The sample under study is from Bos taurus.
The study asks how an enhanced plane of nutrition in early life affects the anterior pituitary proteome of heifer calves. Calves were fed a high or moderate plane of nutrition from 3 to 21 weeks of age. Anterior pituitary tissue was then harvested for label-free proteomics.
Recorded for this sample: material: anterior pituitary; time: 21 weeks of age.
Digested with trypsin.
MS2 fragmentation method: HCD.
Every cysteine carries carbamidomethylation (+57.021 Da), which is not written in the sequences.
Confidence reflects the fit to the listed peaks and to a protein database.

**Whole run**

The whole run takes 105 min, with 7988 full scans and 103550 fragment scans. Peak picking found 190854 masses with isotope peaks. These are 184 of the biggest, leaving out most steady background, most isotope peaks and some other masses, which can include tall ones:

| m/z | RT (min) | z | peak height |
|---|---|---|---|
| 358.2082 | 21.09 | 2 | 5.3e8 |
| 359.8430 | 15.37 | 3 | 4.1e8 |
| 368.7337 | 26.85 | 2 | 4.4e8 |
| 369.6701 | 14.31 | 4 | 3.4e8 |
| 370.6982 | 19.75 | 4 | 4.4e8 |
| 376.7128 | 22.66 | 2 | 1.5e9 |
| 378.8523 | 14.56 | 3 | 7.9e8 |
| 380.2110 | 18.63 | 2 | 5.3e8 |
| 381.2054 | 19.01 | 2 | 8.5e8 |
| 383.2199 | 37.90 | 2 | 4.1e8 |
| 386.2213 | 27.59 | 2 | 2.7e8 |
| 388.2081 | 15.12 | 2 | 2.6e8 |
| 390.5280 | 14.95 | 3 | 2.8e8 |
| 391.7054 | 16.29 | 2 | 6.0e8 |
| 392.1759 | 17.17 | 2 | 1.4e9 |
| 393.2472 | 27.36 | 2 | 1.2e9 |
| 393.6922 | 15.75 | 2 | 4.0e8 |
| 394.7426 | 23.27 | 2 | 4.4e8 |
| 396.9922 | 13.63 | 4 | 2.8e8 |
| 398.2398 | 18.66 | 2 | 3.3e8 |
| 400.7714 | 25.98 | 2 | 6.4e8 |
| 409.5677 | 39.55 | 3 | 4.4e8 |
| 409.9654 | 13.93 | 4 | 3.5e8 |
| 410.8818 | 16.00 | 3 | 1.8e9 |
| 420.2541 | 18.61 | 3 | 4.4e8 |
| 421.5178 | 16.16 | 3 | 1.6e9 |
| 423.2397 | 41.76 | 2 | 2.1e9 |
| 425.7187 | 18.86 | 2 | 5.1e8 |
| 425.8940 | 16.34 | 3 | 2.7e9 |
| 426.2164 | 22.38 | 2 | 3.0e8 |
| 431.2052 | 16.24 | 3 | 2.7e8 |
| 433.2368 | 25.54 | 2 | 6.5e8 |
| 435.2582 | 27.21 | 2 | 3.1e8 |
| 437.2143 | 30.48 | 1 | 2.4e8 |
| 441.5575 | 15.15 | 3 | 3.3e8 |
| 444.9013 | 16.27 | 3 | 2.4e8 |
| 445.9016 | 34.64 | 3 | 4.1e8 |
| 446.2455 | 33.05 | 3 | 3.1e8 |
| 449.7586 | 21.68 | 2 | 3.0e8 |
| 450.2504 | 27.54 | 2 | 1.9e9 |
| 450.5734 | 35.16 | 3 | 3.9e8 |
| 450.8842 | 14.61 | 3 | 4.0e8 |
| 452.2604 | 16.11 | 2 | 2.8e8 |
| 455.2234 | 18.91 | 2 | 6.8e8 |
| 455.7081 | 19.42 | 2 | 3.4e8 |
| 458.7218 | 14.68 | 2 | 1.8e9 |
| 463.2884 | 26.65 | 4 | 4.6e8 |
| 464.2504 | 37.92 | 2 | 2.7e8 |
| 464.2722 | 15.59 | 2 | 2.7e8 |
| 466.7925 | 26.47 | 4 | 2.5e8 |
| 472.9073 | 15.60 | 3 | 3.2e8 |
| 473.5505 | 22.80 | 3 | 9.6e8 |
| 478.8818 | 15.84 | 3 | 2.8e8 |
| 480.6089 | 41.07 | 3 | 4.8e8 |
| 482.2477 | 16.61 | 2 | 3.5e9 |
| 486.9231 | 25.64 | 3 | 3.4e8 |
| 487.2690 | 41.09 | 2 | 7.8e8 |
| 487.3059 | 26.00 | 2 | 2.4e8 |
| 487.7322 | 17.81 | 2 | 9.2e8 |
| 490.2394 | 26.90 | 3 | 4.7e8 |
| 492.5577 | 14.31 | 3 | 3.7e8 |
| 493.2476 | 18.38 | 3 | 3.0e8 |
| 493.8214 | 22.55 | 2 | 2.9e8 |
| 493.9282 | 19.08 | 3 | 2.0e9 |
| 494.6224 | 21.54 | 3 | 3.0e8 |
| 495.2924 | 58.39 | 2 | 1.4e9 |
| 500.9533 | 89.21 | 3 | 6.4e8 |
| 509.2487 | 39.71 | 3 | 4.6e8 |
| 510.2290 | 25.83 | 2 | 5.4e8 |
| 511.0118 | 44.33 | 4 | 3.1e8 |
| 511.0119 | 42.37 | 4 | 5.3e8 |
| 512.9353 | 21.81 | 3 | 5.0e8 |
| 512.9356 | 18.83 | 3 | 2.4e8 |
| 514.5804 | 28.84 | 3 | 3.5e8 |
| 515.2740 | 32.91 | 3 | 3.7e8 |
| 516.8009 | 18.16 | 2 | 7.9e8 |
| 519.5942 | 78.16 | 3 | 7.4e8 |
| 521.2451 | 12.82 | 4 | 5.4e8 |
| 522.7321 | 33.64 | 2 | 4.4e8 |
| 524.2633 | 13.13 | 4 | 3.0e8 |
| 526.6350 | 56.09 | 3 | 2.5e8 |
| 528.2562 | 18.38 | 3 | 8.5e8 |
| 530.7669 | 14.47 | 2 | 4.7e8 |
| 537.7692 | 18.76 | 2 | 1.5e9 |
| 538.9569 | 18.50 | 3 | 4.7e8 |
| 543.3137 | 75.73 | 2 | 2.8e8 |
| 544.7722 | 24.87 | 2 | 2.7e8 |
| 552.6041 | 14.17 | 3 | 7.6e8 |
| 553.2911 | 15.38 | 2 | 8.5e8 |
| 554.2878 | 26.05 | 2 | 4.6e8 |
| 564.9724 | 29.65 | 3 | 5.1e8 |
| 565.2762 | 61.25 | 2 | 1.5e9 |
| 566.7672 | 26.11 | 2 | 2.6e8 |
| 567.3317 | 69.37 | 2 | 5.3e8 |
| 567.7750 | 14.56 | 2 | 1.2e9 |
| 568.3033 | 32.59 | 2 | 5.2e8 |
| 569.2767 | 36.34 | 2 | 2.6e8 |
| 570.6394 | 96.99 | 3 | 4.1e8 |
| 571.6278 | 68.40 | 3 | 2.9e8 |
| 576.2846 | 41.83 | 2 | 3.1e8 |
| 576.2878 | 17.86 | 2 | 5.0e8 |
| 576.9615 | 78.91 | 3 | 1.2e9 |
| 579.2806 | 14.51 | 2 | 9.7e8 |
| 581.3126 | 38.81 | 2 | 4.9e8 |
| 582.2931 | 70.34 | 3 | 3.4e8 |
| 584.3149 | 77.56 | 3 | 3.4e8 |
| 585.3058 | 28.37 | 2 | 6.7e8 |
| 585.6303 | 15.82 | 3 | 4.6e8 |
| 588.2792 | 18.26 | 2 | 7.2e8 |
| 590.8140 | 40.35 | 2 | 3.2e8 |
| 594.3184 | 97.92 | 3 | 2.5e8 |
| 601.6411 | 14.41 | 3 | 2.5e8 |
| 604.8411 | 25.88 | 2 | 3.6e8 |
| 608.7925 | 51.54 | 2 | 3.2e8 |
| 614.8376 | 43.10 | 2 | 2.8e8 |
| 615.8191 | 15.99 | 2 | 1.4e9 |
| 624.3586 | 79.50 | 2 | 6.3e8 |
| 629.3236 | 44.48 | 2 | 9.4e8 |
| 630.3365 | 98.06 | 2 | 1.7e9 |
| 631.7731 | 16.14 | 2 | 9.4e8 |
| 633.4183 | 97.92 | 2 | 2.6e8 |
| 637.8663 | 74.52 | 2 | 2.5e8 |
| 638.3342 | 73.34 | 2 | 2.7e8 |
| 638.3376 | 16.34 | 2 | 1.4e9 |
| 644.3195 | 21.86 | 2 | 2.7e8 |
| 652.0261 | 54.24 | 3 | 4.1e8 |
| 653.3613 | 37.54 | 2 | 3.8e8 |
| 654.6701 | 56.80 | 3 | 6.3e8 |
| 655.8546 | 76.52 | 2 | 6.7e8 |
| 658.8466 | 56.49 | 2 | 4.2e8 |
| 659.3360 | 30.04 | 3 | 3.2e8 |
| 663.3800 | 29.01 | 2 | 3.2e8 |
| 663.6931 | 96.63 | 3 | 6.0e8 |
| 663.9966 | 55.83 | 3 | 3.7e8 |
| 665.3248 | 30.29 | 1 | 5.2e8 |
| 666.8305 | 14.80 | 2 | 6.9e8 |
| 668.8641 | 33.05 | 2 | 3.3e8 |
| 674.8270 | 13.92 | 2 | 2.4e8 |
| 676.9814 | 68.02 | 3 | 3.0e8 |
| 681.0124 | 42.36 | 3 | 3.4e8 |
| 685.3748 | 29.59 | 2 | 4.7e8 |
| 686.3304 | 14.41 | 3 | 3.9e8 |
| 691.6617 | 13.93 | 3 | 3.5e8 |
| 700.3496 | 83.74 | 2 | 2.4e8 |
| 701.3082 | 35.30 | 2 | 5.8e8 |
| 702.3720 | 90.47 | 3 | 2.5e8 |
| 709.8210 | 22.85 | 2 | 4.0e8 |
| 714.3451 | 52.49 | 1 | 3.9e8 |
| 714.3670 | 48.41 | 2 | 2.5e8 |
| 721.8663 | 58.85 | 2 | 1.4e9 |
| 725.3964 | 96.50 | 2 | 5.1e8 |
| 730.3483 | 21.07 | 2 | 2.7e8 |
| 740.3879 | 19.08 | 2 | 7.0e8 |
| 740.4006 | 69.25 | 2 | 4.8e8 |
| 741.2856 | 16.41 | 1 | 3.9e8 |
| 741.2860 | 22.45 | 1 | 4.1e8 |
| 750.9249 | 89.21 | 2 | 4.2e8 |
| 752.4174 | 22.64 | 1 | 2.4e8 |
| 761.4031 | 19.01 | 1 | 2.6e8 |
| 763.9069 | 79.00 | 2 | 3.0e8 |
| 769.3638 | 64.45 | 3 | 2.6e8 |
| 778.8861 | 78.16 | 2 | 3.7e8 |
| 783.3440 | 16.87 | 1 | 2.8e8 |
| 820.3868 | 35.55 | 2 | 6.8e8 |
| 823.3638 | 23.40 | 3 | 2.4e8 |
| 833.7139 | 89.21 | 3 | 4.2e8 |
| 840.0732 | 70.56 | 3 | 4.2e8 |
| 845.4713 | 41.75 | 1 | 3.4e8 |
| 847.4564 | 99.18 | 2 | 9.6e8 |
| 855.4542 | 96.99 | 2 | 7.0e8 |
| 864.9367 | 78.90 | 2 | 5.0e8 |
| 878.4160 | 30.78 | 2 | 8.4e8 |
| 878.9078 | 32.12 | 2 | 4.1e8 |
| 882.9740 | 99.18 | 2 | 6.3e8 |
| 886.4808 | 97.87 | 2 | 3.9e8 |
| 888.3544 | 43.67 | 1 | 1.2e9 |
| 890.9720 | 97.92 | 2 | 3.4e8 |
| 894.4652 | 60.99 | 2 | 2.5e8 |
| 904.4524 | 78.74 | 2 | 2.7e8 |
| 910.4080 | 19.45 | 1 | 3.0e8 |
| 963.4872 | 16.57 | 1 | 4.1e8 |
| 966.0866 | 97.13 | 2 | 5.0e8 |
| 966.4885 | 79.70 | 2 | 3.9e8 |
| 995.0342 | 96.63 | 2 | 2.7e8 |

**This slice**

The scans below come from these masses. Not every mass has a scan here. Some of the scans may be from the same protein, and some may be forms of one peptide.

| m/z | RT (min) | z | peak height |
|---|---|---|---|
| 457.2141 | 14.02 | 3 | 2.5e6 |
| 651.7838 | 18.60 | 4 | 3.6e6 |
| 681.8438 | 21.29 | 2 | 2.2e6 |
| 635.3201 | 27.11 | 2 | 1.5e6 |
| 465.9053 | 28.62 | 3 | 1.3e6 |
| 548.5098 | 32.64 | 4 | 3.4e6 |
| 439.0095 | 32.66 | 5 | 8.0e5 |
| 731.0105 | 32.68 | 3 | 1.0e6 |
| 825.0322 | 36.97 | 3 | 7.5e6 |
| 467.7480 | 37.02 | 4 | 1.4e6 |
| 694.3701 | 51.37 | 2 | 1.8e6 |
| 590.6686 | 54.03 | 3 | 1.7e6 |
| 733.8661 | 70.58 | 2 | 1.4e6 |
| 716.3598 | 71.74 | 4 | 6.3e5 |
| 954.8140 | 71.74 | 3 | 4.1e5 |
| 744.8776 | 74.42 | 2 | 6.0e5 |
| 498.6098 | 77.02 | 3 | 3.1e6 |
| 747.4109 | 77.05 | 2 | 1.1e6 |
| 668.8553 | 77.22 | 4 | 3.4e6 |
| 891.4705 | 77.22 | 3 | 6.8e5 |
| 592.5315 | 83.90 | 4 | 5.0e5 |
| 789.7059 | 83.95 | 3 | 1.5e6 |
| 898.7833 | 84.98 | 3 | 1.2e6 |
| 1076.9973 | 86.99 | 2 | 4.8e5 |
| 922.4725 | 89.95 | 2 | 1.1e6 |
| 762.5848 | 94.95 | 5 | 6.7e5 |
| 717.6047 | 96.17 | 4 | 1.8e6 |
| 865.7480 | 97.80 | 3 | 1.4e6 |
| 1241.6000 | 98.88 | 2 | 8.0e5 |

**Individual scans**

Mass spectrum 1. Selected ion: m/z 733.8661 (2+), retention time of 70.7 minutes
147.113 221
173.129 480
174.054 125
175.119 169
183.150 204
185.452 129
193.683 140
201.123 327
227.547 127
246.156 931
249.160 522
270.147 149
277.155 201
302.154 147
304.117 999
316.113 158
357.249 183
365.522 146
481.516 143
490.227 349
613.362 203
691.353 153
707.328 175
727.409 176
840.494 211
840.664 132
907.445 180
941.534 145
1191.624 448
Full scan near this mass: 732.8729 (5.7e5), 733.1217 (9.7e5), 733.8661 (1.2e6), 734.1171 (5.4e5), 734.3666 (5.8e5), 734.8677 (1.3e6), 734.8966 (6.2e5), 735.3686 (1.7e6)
What it could be: none found

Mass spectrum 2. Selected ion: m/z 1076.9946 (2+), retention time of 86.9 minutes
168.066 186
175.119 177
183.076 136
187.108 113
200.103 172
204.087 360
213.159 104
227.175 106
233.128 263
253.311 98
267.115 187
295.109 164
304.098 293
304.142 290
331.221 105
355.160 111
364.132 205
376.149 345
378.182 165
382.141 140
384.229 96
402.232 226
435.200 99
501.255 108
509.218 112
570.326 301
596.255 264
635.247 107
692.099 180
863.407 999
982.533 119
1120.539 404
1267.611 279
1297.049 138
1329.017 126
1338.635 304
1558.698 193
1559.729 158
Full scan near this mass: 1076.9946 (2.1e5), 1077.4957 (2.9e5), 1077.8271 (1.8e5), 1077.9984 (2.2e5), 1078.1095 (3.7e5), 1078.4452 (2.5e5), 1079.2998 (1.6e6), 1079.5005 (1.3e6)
What it could be:
1. MYSVNGYAFGSLPGLSMCAK (strong)
Protein: ferroxidase (CP, A0A3Q1NJB1)
Labelled peaks: {"y8": 863.407, "y11": 1120.539, "y13": 1338.635, "y12": 1267.611, "y5": 596.255, "b3-H2O": 364.132, "a2": 267.115, "y3": 378.182, "b2": 295.109, "b3": 382.141, "internal-SV": 187.108, "y4": 509.218, "b6-NH3": 635.247}

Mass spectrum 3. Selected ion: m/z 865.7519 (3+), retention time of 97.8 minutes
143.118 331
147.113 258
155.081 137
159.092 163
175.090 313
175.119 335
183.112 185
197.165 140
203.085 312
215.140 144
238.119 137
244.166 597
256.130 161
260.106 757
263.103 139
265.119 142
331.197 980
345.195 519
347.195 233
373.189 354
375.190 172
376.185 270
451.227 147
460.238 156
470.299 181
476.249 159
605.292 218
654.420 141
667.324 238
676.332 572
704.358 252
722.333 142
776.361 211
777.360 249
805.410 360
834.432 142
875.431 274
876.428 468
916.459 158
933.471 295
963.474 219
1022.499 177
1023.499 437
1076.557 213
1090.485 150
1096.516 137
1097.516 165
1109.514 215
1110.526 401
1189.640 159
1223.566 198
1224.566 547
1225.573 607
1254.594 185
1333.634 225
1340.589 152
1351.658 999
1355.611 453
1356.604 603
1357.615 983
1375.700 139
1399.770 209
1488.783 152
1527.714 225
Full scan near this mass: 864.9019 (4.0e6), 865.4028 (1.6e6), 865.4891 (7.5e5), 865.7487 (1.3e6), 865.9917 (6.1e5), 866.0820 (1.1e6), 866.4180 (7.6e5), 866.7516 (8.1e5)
What it could be:
1. GVYTSDVFDLFPGTYQTVEMTPK (very strong)
Protein: ferroxidase (CP, A0A3Q1NJB1)
Labelled peaks: {"y12": 1351.658, "y2": 244.166, "y12^2": 676.332, "y7": 805.410, "y8": 933.471, "internal-FDL": 376.185, "y1": 147.113, "y6": 704.358, "y12-H2O^2": 667.324, "y12-H2O": 1333.634, "y5": 605.292, "y11": 1254.594, "b10": 1097.516, "internal-PGT": 256.130, "y4": 476.249, "y8-NH3": 916.459, "b7": 722.333, "y9": 1096.516, "internal-PGT-H2O": 238.119}

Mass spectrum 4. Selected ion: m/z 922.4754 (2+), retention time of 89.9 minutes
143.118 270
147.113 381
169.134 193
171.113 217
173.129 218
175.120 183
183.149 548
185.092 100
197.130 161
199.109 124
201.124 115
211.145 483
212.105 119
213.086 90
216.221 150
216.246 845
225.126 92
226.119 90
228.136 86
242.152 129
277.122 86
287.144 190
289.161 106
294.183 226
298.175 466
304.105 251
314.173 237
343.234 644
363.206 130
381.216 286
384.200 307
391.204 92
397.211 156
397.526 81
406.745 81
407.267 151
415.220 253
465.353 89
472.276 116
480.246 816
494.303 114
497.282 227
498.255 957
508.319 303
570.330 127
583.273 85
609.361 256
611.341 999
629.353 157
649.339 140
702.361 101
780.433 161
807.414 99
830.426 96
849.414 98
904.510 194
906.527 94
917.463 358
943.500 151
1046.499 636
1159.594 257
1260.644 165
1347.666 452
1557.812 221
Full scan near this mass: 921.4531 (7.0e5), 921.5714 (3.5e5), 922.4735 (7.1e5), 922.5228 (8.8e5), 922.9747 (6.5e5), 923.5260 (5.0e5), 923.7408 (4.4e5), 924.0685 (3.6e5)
What it could be:
1. [Acetyl]-MLPLSTIESQETEPVK (very strong)
Protein: Artiodactyl-specific sub-telomeric protein (LOC508098, B3VNC2)
Labelled peaks: {"y3": 343.234, "y9": 1046.499, "internal-PLS": 298.175, "y12": 1347.666, "y1": 147.113, "y8": 917.463, "b3": 384.200, "y10": 1159.594, "b4": 497.282, "y14": 1557.812, "b2": 287.144, "y11": 1260.644, "b7-H2O": 780.433, "y4": 472.276, "y6": 702.361, "y7": 830.426}

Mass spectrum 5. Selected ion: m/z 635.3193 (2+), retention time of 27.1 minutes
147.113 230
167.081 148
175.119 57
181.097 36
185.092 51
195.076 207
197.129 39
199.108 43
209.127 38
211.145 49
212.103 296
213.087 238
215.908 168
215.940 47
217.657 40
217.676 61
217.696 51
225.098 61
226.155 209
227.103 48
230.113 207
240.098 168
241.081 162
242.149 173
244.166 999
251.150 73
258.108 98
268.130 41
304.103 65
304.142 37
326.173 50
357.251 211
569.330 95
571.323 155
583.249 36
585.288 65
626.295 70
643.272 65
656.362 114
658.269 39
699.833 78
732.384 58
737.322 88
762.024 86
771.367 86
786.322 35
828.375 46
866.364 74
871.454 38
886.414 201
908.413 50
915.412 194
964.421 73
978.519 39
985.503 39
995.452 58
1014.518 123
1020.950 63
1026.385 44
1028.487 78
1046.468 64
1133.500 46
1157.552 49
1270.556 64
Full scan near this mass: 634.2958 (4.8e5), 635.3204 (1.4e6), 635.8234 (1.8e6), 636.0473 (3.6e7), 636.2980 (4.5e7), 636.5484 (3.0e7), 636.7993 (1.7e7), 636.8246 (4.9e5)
What it could be:
1. GALLSENPDEPK (very strong)
Protein: Artiodactyl-specific sub-telomeric protein (LOC508098, B3VNC2)
Labelled peaks: {"y2": 244.166, "y1": 147.113, "y2-H2O": 226.155, "y8": 915.412, "b3": 242.149, "y9": 1028.487, "y5": 585.288, "y7": 828.375}

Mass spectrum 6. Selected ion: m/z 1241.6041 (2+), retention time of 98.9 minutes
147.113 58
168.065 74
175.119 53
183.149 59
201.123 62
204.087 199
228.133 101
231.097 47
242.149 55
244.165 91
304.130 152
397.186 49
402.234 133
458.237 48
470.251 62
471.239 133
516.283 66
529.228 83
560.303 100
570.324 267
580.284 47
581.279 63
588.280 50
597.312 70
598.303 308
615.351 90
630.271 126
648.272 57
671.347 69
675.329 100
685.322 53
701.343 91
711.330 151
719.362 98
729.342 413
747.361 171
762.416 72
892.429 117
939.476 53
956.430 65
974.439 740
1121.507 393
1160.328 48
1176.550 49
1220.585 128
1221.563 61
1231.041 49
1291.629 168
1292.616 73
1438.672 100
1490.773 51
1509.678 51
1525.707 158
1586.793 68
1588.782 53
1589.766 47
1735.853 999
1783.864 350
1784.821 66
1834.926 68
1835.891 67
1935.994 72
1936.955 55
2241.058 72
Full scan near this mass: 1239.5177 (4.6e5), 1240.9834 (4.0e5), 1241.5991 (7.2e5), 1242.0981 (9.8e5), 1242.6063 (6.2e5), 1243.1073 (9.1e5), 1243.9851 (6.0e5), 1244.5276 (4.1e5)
What it could be:
1. GLGMGMTVPISFAVFPSDDGDLQK (very strong)
Protein: Heme-binding protein 1 (HEBP1, Q148C9)
Labelled peaks: {"y16": 1735.853, "y9": 974.439, "b8-H2O": 729.342, "y10": 1121.507, "b8": 747.361, "y12": 1291.629, "y14": 1525.707, "y13-NH3^2": 711.330, "y11": 1220.585, "b7-H2O": 630.271, "b3": 228.133, "y13": 1438.672, "y6": 675.329, "y5": 560.303, "internal-PISFAV": 615.351, "b6-H2O": 529.228, "y18": 1935.994, "y17": 1834.926, "internal-PISFA": 516.283, "y9-H2O": 956.430, "internal-TV": 201.123, "y1": 147.113, "b7": 648.272, "internal-LQ": 242.149, "b10-H2O": 939.476, "b15-H2O": 1490.773}

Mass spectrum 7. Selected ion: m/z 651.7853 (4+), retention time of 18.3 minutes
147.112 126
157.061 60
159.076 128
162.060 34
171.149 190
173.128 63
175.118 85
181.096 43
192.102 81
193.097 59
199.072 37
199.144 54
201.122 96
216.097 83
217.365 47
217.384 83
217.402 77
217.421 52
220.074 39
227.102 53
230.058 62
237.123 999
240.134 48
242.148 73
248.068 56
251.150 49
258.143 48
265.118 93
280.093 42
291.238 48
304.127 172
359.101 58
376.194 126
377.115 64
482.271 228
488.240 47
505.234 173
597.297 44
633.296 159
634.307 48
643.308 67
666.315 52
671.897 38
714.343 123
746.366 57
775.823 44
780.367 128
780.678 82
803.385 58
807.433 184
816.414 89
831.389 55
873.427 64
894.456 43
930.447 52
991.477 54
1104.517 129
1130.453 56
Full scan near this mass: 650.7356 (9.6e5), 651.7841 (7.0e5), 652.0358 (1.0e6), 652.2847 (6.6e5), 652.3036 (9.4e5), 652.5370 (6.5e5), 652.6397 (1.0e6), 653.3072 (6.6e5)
What it could be:
1. TYCSEPEKVEKDNEDFQESNR (strong)
Protein: ferroxidase (CP, A0A3Q1NJB1)
Labelled peaks: {"a2": 237.123, "y4": 505.234, "y5": 633.296, "y6": 780.367, "y3": 376.194, "b2": 265.118, "y1": 175.118, "y19^3": 780.678, "internal-CSE": 377.115, "internal-CSE-H2O": 359.101}

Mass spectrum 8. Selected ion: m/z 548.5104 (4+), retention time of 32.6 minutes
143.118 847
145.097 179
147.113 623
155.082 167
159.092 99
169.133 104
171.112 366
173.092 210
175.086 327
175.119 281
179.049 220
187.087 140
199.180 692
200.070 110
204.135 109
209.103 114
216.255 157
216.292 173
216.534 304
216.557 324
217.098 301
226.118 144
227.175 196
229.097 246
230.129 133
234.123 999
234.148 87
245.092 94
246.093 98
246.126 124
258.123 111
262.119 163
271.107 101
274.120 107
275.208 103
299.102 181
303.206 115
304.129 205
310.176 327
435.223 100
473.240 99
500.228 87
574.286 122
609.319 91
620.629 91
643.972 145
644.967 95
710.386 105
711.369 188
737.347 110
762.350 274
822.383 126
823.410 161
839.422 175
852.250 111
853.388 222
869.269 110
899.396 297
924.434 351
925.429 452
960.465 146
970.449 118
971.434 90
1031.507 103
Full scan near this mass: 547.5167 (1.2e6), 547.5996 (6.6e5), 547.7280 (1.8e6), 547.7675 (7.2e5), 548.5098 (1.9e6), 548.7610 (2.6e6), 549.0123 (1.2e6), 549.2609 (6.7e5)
What it could be:
1. NFASRPYTFHAHGMTYYK (strong)
Protein: ferroxidase (CP, A0A3Q1NJB1)
Labelled peaks: {"a2": 234.123, "y1": 147.113, "y2": 310.176, "y6": 762.350, "b2": 262.119, "y16^3": 643.972, "y4": 574.286, "y8": 970.449, "y3": 473.240, "b2-NH3": 245.092}

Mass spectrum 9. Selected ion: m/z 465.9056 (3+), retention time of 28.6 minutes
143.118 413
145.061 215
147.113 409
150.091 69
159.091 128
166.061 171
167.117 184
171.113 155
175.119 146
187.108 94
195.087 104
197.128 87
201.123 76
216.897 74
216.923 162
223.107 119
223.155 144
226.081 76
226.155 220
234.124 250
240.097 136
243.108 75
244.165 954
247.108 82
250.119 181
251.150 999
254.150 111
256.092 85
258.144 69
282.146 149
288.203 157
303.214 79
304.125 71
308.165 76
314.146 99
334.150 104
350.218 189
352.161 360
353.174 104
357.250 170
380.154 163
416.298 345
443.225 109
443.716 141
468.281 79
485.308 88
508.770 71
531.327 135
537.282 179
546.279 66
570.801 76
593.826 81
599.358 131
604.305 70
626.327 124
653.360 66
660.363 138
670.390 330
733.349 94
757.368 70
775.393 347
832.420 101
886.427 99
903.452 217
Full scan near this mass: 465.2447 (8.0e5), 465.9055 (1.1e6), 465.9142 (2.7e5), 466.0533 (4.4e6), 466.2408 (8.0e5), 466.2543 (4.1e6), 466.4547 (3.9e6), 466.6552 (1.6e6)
What it could be:
1. QQLGHVEAWAEK (strong)
Protein: Afadin (AFDN, A0A3Q1M9W3)
Labelled peaks: {"y1": 147.113, "b2-NH3": 240.097, "W immonium": 159.091, "y7": 832.420, "y6": 733.349, "y5": 604.305, "y2-H2O": 258.144, "b5-H2O": 546.279}

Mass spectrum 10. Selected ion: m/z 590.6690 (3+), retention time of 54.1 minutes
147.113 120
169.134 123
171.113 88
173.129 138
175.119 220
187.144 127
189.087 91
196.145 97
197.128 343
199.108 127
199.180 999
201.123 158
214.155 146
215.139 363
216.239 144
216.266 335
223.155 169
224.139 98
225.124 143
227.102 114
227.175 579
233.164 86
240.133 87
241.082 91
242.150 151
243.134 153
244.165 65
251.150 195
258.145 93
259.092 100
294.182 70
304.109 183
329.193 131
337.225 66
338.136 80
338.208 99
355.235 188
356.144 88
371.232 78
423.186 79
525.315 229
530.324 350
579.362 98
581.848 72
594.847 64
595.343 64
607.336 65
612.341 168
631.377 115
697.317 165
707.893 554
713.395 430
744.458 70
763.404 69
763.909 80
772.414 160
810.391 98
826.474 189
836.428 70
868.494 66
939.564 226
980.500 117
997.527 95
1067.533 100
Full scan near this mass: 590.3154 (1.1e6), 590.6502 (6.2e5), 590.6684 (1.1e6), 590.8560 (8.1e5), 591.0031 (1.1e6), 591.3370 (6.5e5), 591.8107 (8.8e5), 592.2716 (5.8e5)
What it could be:
1. LLEPEEPGLGRPPLPR (strong)
Protein: Afadin (AFDN, A0A3Q1M9W3)
Labelled peaks: {"a2": 199.180, "b2": 227.175, "y13^2": 707.893, "y10^2": 530.324, "y1": 175.119, "y14^2": 772.414, "b3-H2O": 338.208, "y5": 579.362, "internal-EPE": 356.144, "y14-H2O^2 M+1": 763.909, "internal-EPE-H2O": 338.136, "y14-H2O^2": 763.404, "y11^2 M+1": 595.343, "y11^2": 594.847}
Probably co-isolated: QLLLTSPVPGR (2+), giving b2 242.150, y3 329.193, b3 355.235, y5 525.315, y6 612.341, y7 713.395, y8 826.474, y9 939.564

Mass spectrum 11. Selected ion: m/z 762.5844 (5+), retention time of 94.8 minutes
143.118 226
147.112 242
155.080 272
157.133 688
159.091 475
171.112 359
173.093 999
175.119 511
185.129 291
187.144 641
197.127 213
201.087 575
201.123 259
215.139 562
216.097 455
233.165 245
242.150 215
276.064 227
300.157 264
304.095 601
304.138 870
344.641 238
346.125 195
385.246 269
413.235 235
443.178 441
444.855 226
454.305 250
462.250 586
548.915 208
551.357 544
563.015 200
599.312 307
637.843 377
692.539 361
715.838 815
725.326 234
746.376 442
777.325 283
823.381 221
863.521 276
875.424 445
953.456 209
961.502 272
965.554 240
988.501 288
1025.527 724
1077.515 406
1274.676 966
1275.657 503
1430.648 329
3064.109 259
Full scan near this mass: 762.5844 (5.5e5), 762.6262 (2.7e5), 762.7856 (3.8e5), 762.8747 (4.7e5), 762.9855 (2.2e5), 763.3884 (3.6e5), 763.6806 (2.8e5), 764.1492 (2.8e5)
What it could be:
1. LADIIQHWNANRLDLFEISQPTEDLEFHGVMR isolated at M+1 (strong)
Protein: Afadin (AFDN, A0A3Q1M9W3)
Labelled peaks: {"y12^2": 715.838, "b17^2": 1025.527, "a2": 157.133, "y4": 462.250, "y1": 175.119, "W immonium": 159.091, "y7": 875.424, "y6": 746.376, "internal-PTED": 443.178, "y12": 1430.648, "y5": 599.312, "b2": 185.129, "y8": 988.501, "a4": 385.246, "b3": 300.157, "b4": 413.235, "y14^2": 823.381, "internal-TED": 346.125}

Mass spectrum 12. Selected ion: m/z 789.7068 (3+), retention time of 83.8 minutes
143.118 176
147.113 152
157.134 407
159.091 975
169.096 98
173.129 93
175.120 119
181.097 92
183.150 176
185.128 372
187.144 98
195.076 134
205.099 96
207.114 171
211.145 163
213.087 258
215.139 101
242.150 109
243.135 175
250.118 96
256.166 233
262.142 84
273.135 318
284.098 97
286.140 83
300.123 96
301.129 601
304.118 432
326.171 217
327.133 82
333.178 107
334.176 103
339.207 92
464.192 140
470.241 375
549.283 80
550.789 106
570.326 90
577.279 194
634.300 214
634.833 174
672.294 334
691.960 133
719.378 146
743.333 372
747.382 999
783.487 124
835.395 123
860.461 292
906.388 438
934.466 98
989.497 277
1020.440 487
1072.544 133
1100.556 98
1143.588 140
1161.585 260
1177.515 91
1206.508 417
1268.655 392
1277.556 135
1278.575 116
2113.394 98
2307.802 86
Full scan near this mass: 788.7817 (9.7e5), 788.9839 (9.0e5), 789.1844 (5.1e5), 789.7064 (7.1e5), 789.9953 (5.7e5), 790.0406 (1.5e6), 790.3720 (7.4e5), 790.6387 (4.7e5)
What it could be:
1. HYYIGIIETAWNYASDHGEK (very strong)
Protein: ferroxidase (CP, A0A3Q1NJB1)
Labelled peaks: {"b6": 747.382, "W immonium": 159.091, "b2": 301.129, "y9": 1020.440, "y8": 906.388, "y10": 1206.508, "y4": 470.241, "y7": 743.333, "y6": 672.294, "a2": 273.135, "b7": 860.461, "b8": 989.497, "b10": 1161.585, "b5": 634.300, "b4": 577.279, "internal-IE": 243.135, "y1": 147.113, "b10-H2O": 1143.588, "b3": 464.192, "y11": 1277.556, "b9-H2O": 1072.544, "y3": 333.178, "internal-YIG": 334.176, "internal-IE-CO": 215.139, "internal-YY": 327.133, "a4": 549.283}

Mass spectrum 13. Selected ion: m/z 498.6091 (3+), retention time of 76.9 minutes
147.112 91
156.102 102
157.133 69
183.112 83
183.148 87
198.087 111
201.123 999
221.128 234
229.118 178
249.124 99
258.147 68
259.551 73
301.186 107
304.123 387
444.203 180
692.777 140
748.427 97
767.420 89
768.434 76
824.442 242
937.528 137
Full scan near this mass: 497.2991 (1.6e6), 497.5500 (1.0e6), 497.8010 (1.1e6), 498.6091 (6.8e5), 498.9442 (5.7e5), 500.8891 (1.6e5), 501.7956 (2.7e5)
What it could be:
1. DIASGLIGPLIHCK (strong)
Protein: ferroxidase (CP, A0A3Q1NJB1)
Labelled peaks: {"a2": 201.123, "b9": 824.442, "b5": 444.203, "b2": 229.118, "b10": 937.528, "y1": 147.112, "y6": 767.420}

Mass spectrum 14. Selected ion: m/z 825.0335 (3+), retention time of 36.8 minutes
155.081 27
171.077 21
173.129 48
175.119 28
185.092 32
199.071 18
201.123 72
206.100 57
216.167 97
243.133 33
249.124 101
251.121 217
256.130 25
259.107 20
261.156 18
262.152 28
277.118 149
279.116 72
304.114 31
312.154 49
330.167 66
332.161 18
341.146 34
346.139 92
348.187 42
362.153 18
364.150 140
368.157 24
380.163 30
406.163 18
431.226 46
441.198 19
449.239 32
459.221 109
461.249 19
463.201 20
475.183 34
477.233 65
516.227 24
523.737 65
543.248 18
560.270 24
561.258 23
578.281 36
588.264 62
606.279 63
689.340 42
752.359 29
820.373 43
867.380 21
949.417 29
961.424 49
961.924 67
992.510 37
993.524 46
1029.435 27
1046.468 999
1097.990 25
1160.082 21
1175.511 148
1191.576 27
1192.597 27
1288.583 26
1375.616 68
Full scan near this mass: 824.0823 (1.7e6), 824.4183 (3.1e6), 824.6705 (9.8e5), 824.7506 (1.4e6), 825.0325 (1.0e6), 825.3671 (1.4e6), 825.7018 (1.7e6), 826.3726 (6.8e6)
What it could be:
1. MFTTAPDQVDKENEDFQESNK (strong)
Protein: ferroxidase (CP, A0A3Q1NJB1)
Labelled peaks: {"a2": 251.121, "y4-H2O": 459.221, "b2": 279.116, "y16^2 M+1": 961.924, "y4": 477.233, "y5-NH3": 588.264, "y16^2": 961.424, "y3": 348.187, "b3": 380.163, "y6": 752.359, "y19^2": 1097.990, "y7": 867.380, "b4-H2O": 463.201, "b3-H2O": 362.153, "y2": 261.156}

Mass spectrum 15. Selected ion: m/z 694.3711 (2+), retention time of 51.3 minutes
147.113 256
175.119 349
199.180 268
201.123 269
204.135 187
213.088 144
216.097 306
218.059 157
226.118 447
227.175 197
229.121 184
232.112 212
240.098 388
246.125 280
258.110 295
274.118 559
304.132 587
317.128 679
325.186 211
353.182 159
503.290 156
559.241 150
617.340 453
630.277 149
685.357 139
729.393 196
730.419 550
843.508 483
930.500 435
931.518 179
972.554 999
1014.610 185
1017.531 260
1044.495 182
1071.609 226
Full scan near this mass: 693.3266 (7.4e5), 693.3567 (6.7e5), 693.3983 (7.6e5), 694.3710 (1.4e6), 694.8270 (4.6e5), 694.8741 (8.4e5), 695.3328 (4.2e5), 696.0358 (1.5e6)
What it could be:
1. VGCVELLNTVQR (very strong)
Protein: Metallophosphoesterase domain containing 1 (MPPED1, A0AAA9S482)
Labelled peaks: {"y8": 972.554, "b3": 317.128, "y6": 730.419, "y7": 843.508, "y5": 617.340, "y1": 175.119, "y9": 1071.609, "y4": 503.290, "precursor-H2O^2": 685.357}

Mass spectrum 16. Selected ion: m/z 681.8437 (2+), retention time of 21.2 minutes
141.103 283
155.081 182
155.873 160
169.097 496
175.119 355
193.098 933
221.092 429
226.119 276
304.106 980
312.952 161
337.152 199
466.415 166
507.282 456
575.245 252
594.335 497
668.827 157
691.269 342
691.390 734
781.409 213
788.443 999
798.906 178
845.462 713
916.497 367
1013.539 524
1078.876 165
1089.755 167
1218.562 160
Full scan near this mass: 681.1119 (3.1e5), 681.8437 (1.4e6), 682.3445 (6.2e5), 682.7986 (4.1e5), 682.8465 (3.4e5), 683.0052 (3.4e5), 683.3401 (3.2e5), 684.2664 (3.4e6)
What it could be:
1. GYEPAGPPPPPQR (very strong)
Protein: Afadin (AFDN, A0A3Q1M9W3)
Labelled peaks: {"y7": 788.443, "a2": 193.098, "y6": 691.390, "y8": 845.462, "y5": 594.335, "internal-PA": 169.097, "y10^2": 507.282, "b2": 221.092, "y9": 916.497, "y1": 175.119, "internal-PA-CO": 141.103, "internal-PQ": 226.119, "b6": 575.245, "internal-GP": 155.081}

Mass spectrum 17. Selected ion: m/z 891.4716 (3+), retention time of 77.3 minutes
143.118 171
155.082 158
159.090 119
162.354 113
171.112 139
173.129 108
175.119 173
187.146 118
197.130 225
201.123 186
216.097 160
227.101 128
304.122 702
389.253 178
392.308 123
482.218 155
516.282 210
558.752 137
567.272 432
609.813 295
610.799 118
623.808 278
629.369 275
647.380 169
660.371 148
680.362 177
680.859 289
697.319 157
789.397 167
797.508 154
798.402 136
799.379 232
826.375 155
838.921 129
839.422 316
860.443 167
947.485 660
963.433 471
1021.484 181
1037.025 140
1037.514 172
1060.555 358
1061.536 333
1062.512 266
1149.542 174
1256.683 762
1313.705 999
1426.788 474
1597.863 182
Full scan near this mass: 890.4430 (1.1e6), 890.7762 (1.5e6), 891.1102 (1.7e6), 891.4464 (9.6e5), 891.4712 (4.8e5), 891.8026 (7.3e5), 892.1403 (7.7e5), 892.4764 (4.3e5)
What it could be:
1. QRGPEEEHLGILGPVISAEVGDTIR (very strong)
Protein: ferroxidase (CP, A0A3Q1NJB1)
Labelled peaks: {"y13": 1313.705, "y12": 1256.683, "y9": 947.485, "y14": 1426.788, "b8": 963.433, "b10^2": 567.272, "y10": 1060.555, "b12^2 M+1": 680.859, "b11^2": 623.808, "internal-PV": 197.130, "internal-IS": 201.123, "y3": 389.253, "b12^2": 680.362, "y1": 175.119, "internal-LG-CO": 143.118, "y7": 789.397, "y8": 860.443, "internal-GP": 155.082, "b6": 697.319, "b7": 826.375, "b8^2": 482.218, "y6": 660.371, "internal-LG": 171.112, "b10-NH3^2": 558.752, "b15-NH3^2": 798.402, "internal-PE": 227.101, "internal-IS-CO": 173.129}

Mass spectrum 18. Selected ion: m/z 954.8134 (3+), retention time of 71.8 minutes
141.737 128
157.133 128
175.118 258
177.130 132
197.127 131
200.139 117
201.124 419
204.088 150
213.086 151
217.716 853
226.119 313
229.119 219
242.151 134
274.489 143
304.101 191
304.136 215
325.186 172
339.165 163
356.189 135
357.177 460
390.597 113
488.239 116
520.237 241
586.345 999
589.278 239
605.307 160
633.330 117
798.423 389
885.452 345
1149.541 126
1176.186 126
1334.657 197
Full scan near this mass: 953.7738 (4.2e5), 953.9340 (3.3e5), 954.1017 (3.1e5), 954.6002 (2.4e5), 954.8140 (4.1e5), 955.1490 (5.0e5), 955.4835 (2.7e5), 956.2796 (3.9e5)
What it could be:
1. DLQYITVSREELASGDSLSPDPWKR (strong)
Protein: Afadin (AFDN, A0A3Q1M9W3)
Labelled peaks: {"y4": 586.345, "b3": 357.177, "a2": 201.124, "y6": 798.423, "y7": 885.452, "y1": 175.118, "b4": 520.237, "b2": 229.119, "b11": 1334.657, "b3-H2O": 339.165, "internal-PD": 213.086, "internal-LQ": 242.151, "b5": 633.330}

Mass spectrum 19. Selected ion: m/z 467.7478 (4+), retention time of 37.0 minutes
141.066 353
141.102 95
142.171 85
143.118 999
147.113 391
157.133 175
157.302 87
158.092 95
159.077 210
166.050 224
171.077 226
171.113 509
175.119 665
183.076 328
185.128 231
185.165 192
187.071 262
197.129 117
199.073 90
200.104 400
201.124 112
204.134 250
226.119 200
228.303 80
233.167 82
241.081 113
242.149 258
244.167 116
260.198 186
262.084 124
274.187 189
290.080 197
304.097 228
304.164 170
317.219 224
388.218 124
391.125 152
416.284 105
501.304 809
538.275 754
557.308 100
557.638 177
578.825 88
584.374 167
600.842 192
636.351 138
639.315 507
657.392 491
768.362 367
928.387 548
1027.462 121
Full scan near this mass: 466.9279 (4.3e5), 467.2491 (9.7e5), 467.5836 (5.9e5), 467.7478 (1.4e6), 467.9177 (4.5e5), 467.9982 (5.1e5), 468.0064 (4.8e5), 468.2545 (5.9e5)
What it could be:
1. KTTGLVGLAVCETPHER (very strong)
Protein: NADH dehydrogenase [ubiquinone] 1 alpha subcomplex subunit 5 (NDUFA5, P23935)
Labelled peaks: {"b5": 501.304, "y4": 538.275, "y1": 175.119, "y7": 928.387, "y5": 639.315, "b7": 657.392, "y6": 768.362, "b5-H2O^2": 242.149, "y2": 304.164, "internal-CET": 391.125, "b4": 388.218, "y8": 1027.462, "y1-NH3": 158.092}

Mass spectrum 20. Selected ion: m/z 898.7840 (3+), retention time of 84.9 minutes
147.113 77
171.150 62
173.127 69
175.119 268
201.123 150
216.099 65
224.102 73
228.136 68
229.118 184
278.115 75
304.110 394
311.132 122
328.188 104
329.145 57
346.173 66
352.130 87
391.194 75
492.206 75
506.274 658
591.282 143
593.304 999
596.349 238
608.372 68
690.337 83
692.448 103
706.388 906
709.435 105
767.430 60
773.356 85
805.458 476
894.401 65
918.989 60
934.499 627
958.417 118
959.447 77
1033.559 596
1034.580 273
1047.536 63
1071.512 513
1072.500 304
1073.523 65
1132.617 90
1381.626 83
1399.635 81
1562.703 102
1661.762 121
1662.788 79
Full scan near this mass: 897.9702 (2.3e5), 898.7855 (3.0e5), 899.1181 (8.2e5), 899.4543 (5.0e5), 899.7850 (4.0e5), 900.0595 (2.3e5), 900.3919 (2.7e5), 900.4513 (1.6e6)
What it could be:
1. TDGSFVVHDIPSGSYVVEVISPAYR (strong)
Protein: Endoplasmic reticulum membrane protein complex subunit 7 (EMC7, A5PJA8)
Labelled peaks: {"y5": 593.304, "y6": 706.388, "y4": 506.274, "y8": 934.499, "y9": 1033.559, "b10": 1071.512, "y7": 805.458, "y1": 175.119, "internal-DI": 229.118, "internal-IS": 201.123, "b16": 1661.762, "b9": 958.417, "internal-VVE": 328.188, "b15": 1562.703, "y10": 1132.617, "b14-H2O": 1381.626, "b14": 1399.635, "internal-PSGSY": 492.206, "internal-GSFV": 391.194, "internal-IS-CO": 173.127, "internal-PSGS": 329.145}

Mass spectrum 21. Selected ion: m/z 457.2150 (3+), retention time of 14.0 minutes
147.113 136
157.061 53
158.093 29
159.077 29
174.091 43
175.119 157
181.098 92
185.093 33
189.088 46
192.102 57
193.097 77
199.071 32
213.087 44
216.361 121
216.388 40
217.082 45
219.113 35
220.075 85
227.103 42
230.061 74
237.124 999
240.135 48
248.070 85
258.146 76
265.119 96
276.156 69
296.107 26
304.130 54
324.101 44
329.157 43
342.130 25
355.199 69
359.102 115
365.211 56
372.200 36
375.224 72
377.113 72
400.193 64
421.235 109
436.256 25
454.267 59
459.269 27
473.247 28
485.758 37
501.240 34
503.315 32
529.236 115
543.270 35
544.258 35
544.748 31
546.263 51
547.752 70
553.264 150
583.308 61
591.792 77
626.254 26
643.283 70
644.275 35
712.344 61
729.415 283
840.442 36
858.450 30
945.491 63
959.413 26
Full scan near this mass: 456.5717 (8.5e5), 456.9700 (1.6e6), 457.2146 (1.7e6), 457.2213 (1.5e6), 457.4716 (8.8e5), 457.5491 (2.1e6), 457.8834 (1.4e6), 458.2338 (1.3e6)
What it could be:
1. TYCSEPEKVEK (very strong)
Protein: ferroxidase (CP, A0A3Q1NJB1)
Labelled peaks: {"a2": 237.124, "y6": 729.415, "y9^2": 553.264, "y1": 147.113, "internal-CSE-H2O": 359.102, "b2": 265.119, "internal-CS-CO": 220.075, "internal-CS": 248.070, "y2-H2O": 258.146, "internal-CS-H2O": 230.061, "y3": 375.224, "internal-CSE": 377.113, "internal-PEK": 355.199, "y2": 276.156, "y8": 945.491, "internal-PEKVE": 583.308, "internal-PEKV": 454.267, "y6^2": 365.211, "internal-SE-CO": 189.088, "internal-SE": 217.082, "internal-YC": 324.101, "internal-EP": 227.103, "y7-H2O": 840.442, "y9-H2O^2": 544.258, "y4": 503.315, "internal-SE-H2O": 199.071, "y9-NH3^2": 544.748, "y7": 858.450, "y8^2": 473.247, "internal-YC-CO": 296.107}

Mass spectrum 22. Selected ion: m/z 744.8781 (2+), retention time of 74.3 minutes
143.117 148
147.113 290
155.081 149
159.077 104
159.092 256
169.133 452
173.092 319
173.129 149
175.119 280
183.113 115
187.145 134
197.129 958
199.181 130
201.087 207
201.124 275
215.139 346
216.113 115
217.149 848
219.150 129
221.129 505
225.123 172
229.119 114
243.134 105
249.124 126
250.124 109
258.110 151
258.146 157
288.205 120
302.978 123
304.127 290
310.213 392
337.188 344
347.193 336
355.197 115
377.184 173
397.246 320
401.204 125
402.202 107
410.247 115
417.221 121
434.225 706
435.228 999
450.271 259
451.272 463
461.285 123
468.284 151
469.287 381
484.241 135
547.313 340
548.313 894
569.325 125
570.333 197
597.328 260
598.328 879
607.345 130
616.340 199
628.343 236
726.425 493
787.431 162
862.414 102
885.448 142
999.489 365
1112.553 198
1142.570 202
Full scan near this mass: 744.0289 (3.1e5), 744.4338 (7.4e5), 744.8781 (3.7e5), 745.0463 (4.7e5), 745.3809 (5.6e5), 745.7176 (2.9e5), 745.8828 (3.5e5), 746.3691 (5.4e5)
What it could be:
1. TFQINSEYFALR (strong)
Protein: Polynucleotide 5'-hydroxyl-kinase NOL9 (NOL9, E1BPN0)
Labelled peaks: {"y7-H2O^2": 434.225, "a2": 221.129, "y8": 999.489, "y1": 175.119, "b3": 377.184, "y7": 885.448, "b2": 249.124, "y2": 288.205}

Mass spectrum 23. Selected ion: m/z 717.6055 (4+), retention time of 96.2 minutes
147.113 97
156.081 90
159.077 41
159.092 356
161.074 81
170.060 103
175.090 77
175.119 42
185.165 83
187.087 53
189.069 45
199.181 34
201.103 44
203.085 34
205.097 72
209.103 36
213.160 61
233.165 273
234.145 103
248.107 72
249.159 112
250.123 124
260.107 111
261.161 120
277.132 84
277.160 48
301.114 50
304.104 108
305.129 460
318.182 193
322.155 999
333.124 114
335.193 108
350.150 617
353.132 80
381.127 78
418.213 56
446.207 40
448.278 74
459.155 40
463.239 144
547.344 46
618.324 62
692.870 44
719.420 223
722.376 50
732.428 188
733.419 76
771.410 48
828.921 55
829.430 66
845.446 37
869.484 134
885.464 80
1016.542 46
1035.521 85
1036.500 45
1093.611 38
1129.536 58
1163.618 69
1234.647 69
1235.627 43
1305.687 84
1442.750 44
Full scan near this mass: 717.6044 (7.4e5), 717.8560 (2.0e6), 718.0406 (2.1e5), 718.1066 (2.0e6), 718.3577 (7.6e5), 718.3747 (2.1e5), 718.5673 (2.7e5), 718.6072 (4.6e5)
What it could be:
1. WYLFGMGNEIDVHAAFFHGQVLTSK (very strong)
Protein: ferroxidase (CP, A0A3Q1NJB1)
Labelled peaks: {"a2": 322.155, "b2": 350.150, "W immonium": 159.092, "internal-LF-CO": 233.165, "internal-LFG": 318.182, "y7": 732.428, "b3": 463.239, "y8": 869.484, "internal-LF": 261.161, "y3": 335.193, "y2": 234.145, "y1": 147.113, "y19^2": 1035.521, "y12": 1305.687, "internal-VL-CO": 185.165, "internal-GM-CO": 161.074, "y16^2": 885.464, "y4": 448.278, "internal-FG": 205.097, "y11": 1234.647, "y10": 1163.618, "y15^2 M+1": 829.430, "internal-VL": 213.160, "y21^2": 1129.536, "y15^2": 828.921, "internal-GNE": 301.114, "y14^2": 771.410, "y5": 547.344, "y9": 1016.542, "internal-GM": 189.069, "y13": 1442.750, "internal-HA": 209.103}

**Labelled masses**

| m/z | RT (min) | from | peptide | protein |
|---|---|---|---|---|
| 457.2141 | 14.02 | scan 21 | TYCSEPEKVEK | ferroxidase (A0A3Q1NJB1) |
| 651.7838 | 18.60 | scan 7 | TYCSEPEKVEKDNEDFQESNR | ferroxidase (A0A3Q1NJB1) |
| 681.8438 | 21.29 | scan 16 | GYEPAGPPPPPQR | AFDN |
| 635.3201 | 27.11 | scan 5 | GALLSENPDEPK | Artiodactyl-specific sub-telomeric protein (B3VNC2) |
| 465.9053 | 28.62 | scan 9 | QQLGHVEAWAEK | AFDN |
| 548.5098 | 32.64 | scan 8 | NFASRPYTFHAHGMTYYK | ferroxidase (A0A3Q1NJB1) |
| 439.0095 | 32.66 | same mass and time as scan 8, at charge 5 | NFASRPYTFHAHGMTYYK | ferroxidase (A0A3Q1NJB1) |
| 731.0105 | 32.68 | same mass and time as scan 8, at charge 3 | NFASRPYTFHAHGMTYYK | ferroxidase (A0A3Q1NJB1) |
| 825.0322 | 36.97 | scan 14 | MFTTAPDQVDKENEDFQESNK | ferroxidase (A0A3Q1NJB1) |
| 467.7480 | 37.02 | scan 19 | KTTGLVGLAVCETPHER | NDUFA5 |
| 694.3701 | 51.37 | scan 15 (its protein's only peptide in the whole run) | VGCVELLNTVQR | MPPED1 (rests on one peptide) |
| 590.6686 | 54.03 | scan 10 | LLEPEEPGLGRPPLPR | AFDN |
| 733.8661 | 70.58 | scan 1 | unlabelled | - |
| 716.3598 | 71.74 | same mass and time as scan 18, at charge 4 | DLQYITVSREELASGDSLSPDPWKR | AFDN |
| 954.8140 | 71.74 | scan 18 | DLQYITVSREELASGDSLSPDPWKR | AFDN |
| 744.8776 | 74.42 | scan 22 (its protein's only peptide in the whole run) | TFQINSEYFALR | NOL9 (rests on one peptide) |
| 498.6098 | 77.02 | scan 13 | DIASGLIGPLIHCK | ferroxidase (A0A3Q1NJB1) |
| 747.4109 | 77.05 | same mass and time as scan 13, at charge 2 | DIASGLIGPLIHCK | ferroxidase (A0A3Q1NJB1) |
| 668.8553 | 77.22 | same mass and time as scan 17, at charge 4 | QRGPEEEHLGILGPVISAEVGDTIR | ferroxidase (A0A3Q1NJB1) |
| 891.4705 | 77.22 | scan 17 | QRGPEEEHLGILGPVISAEVGDTIR | ferroxidase (A0A3Q1NJB1) |
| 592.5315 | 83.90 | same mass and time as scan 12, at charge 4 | HYYIGIIETAWNYASDHGEK | ferroxidase (A0A3Q1NJB1) |
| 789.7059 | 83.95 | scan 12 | HYYIGIIETAWNYASDHGEK | ferroxidase (A0A3Q1NJB1) |
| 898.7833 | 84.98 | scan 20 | TDGSFVVHDIPSGSYVVEVISPAYR | EMC7 |
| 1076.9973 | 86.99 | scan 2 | MYSVNGYAFGSLPGLSMCAK | ferroxidase (A0A3Q1NJB1) |
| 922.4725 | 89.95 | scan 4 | [Acetyl]-MLPLSTIESQETEPVK | Artiodactyl-specific sub-telomeric protein (B3VNC2) |
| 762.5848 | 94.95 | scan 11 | LADIIQHWNANRLDLFEISQPTEDLEFHGVMR isolated at M+1 | AFDN |
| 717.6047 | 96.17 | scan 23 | WYLFGMGNEIDVHAAFFHGQVLTSK | ferroxidase (A0A3Q1NJB1) |
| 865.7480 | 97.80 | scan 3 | GVYTSDVFDLFPGTYQTVEMTPK | ferroxidase (A0A3Q1NJB1) |
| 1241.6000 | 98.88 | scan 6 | GLGMGMTVPISFAVFPSDDGDLQK | HEBP1 |

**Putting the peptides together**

- Scans 2, 3, 7, 8, 12, 13, 14, 17, 21 and 23: 10 peptides of ferroxidase (CP, A0A3Q1NJB1). These scans cover residues 23-42, 111-128, 188-201, 238-278, 283-307, 437-461, 594-614 and 1004-1026 of its 1060 residues.
- Scans 4 and 5: 2 peptides of Artiodactyl-specific sub-telomeric protein (LOC508098, B3VNC2). These scans cover residues 1-16 and 134-145 of its 235 residues.
- Scans 9, 10, 11, 16 and 18: 5 peptides of Afadin (AFDN, A0A3Q1M9W3). These scans cover residues 13-44, 814-825, 1456-1480 and 1637-1665 of its 1836 residues.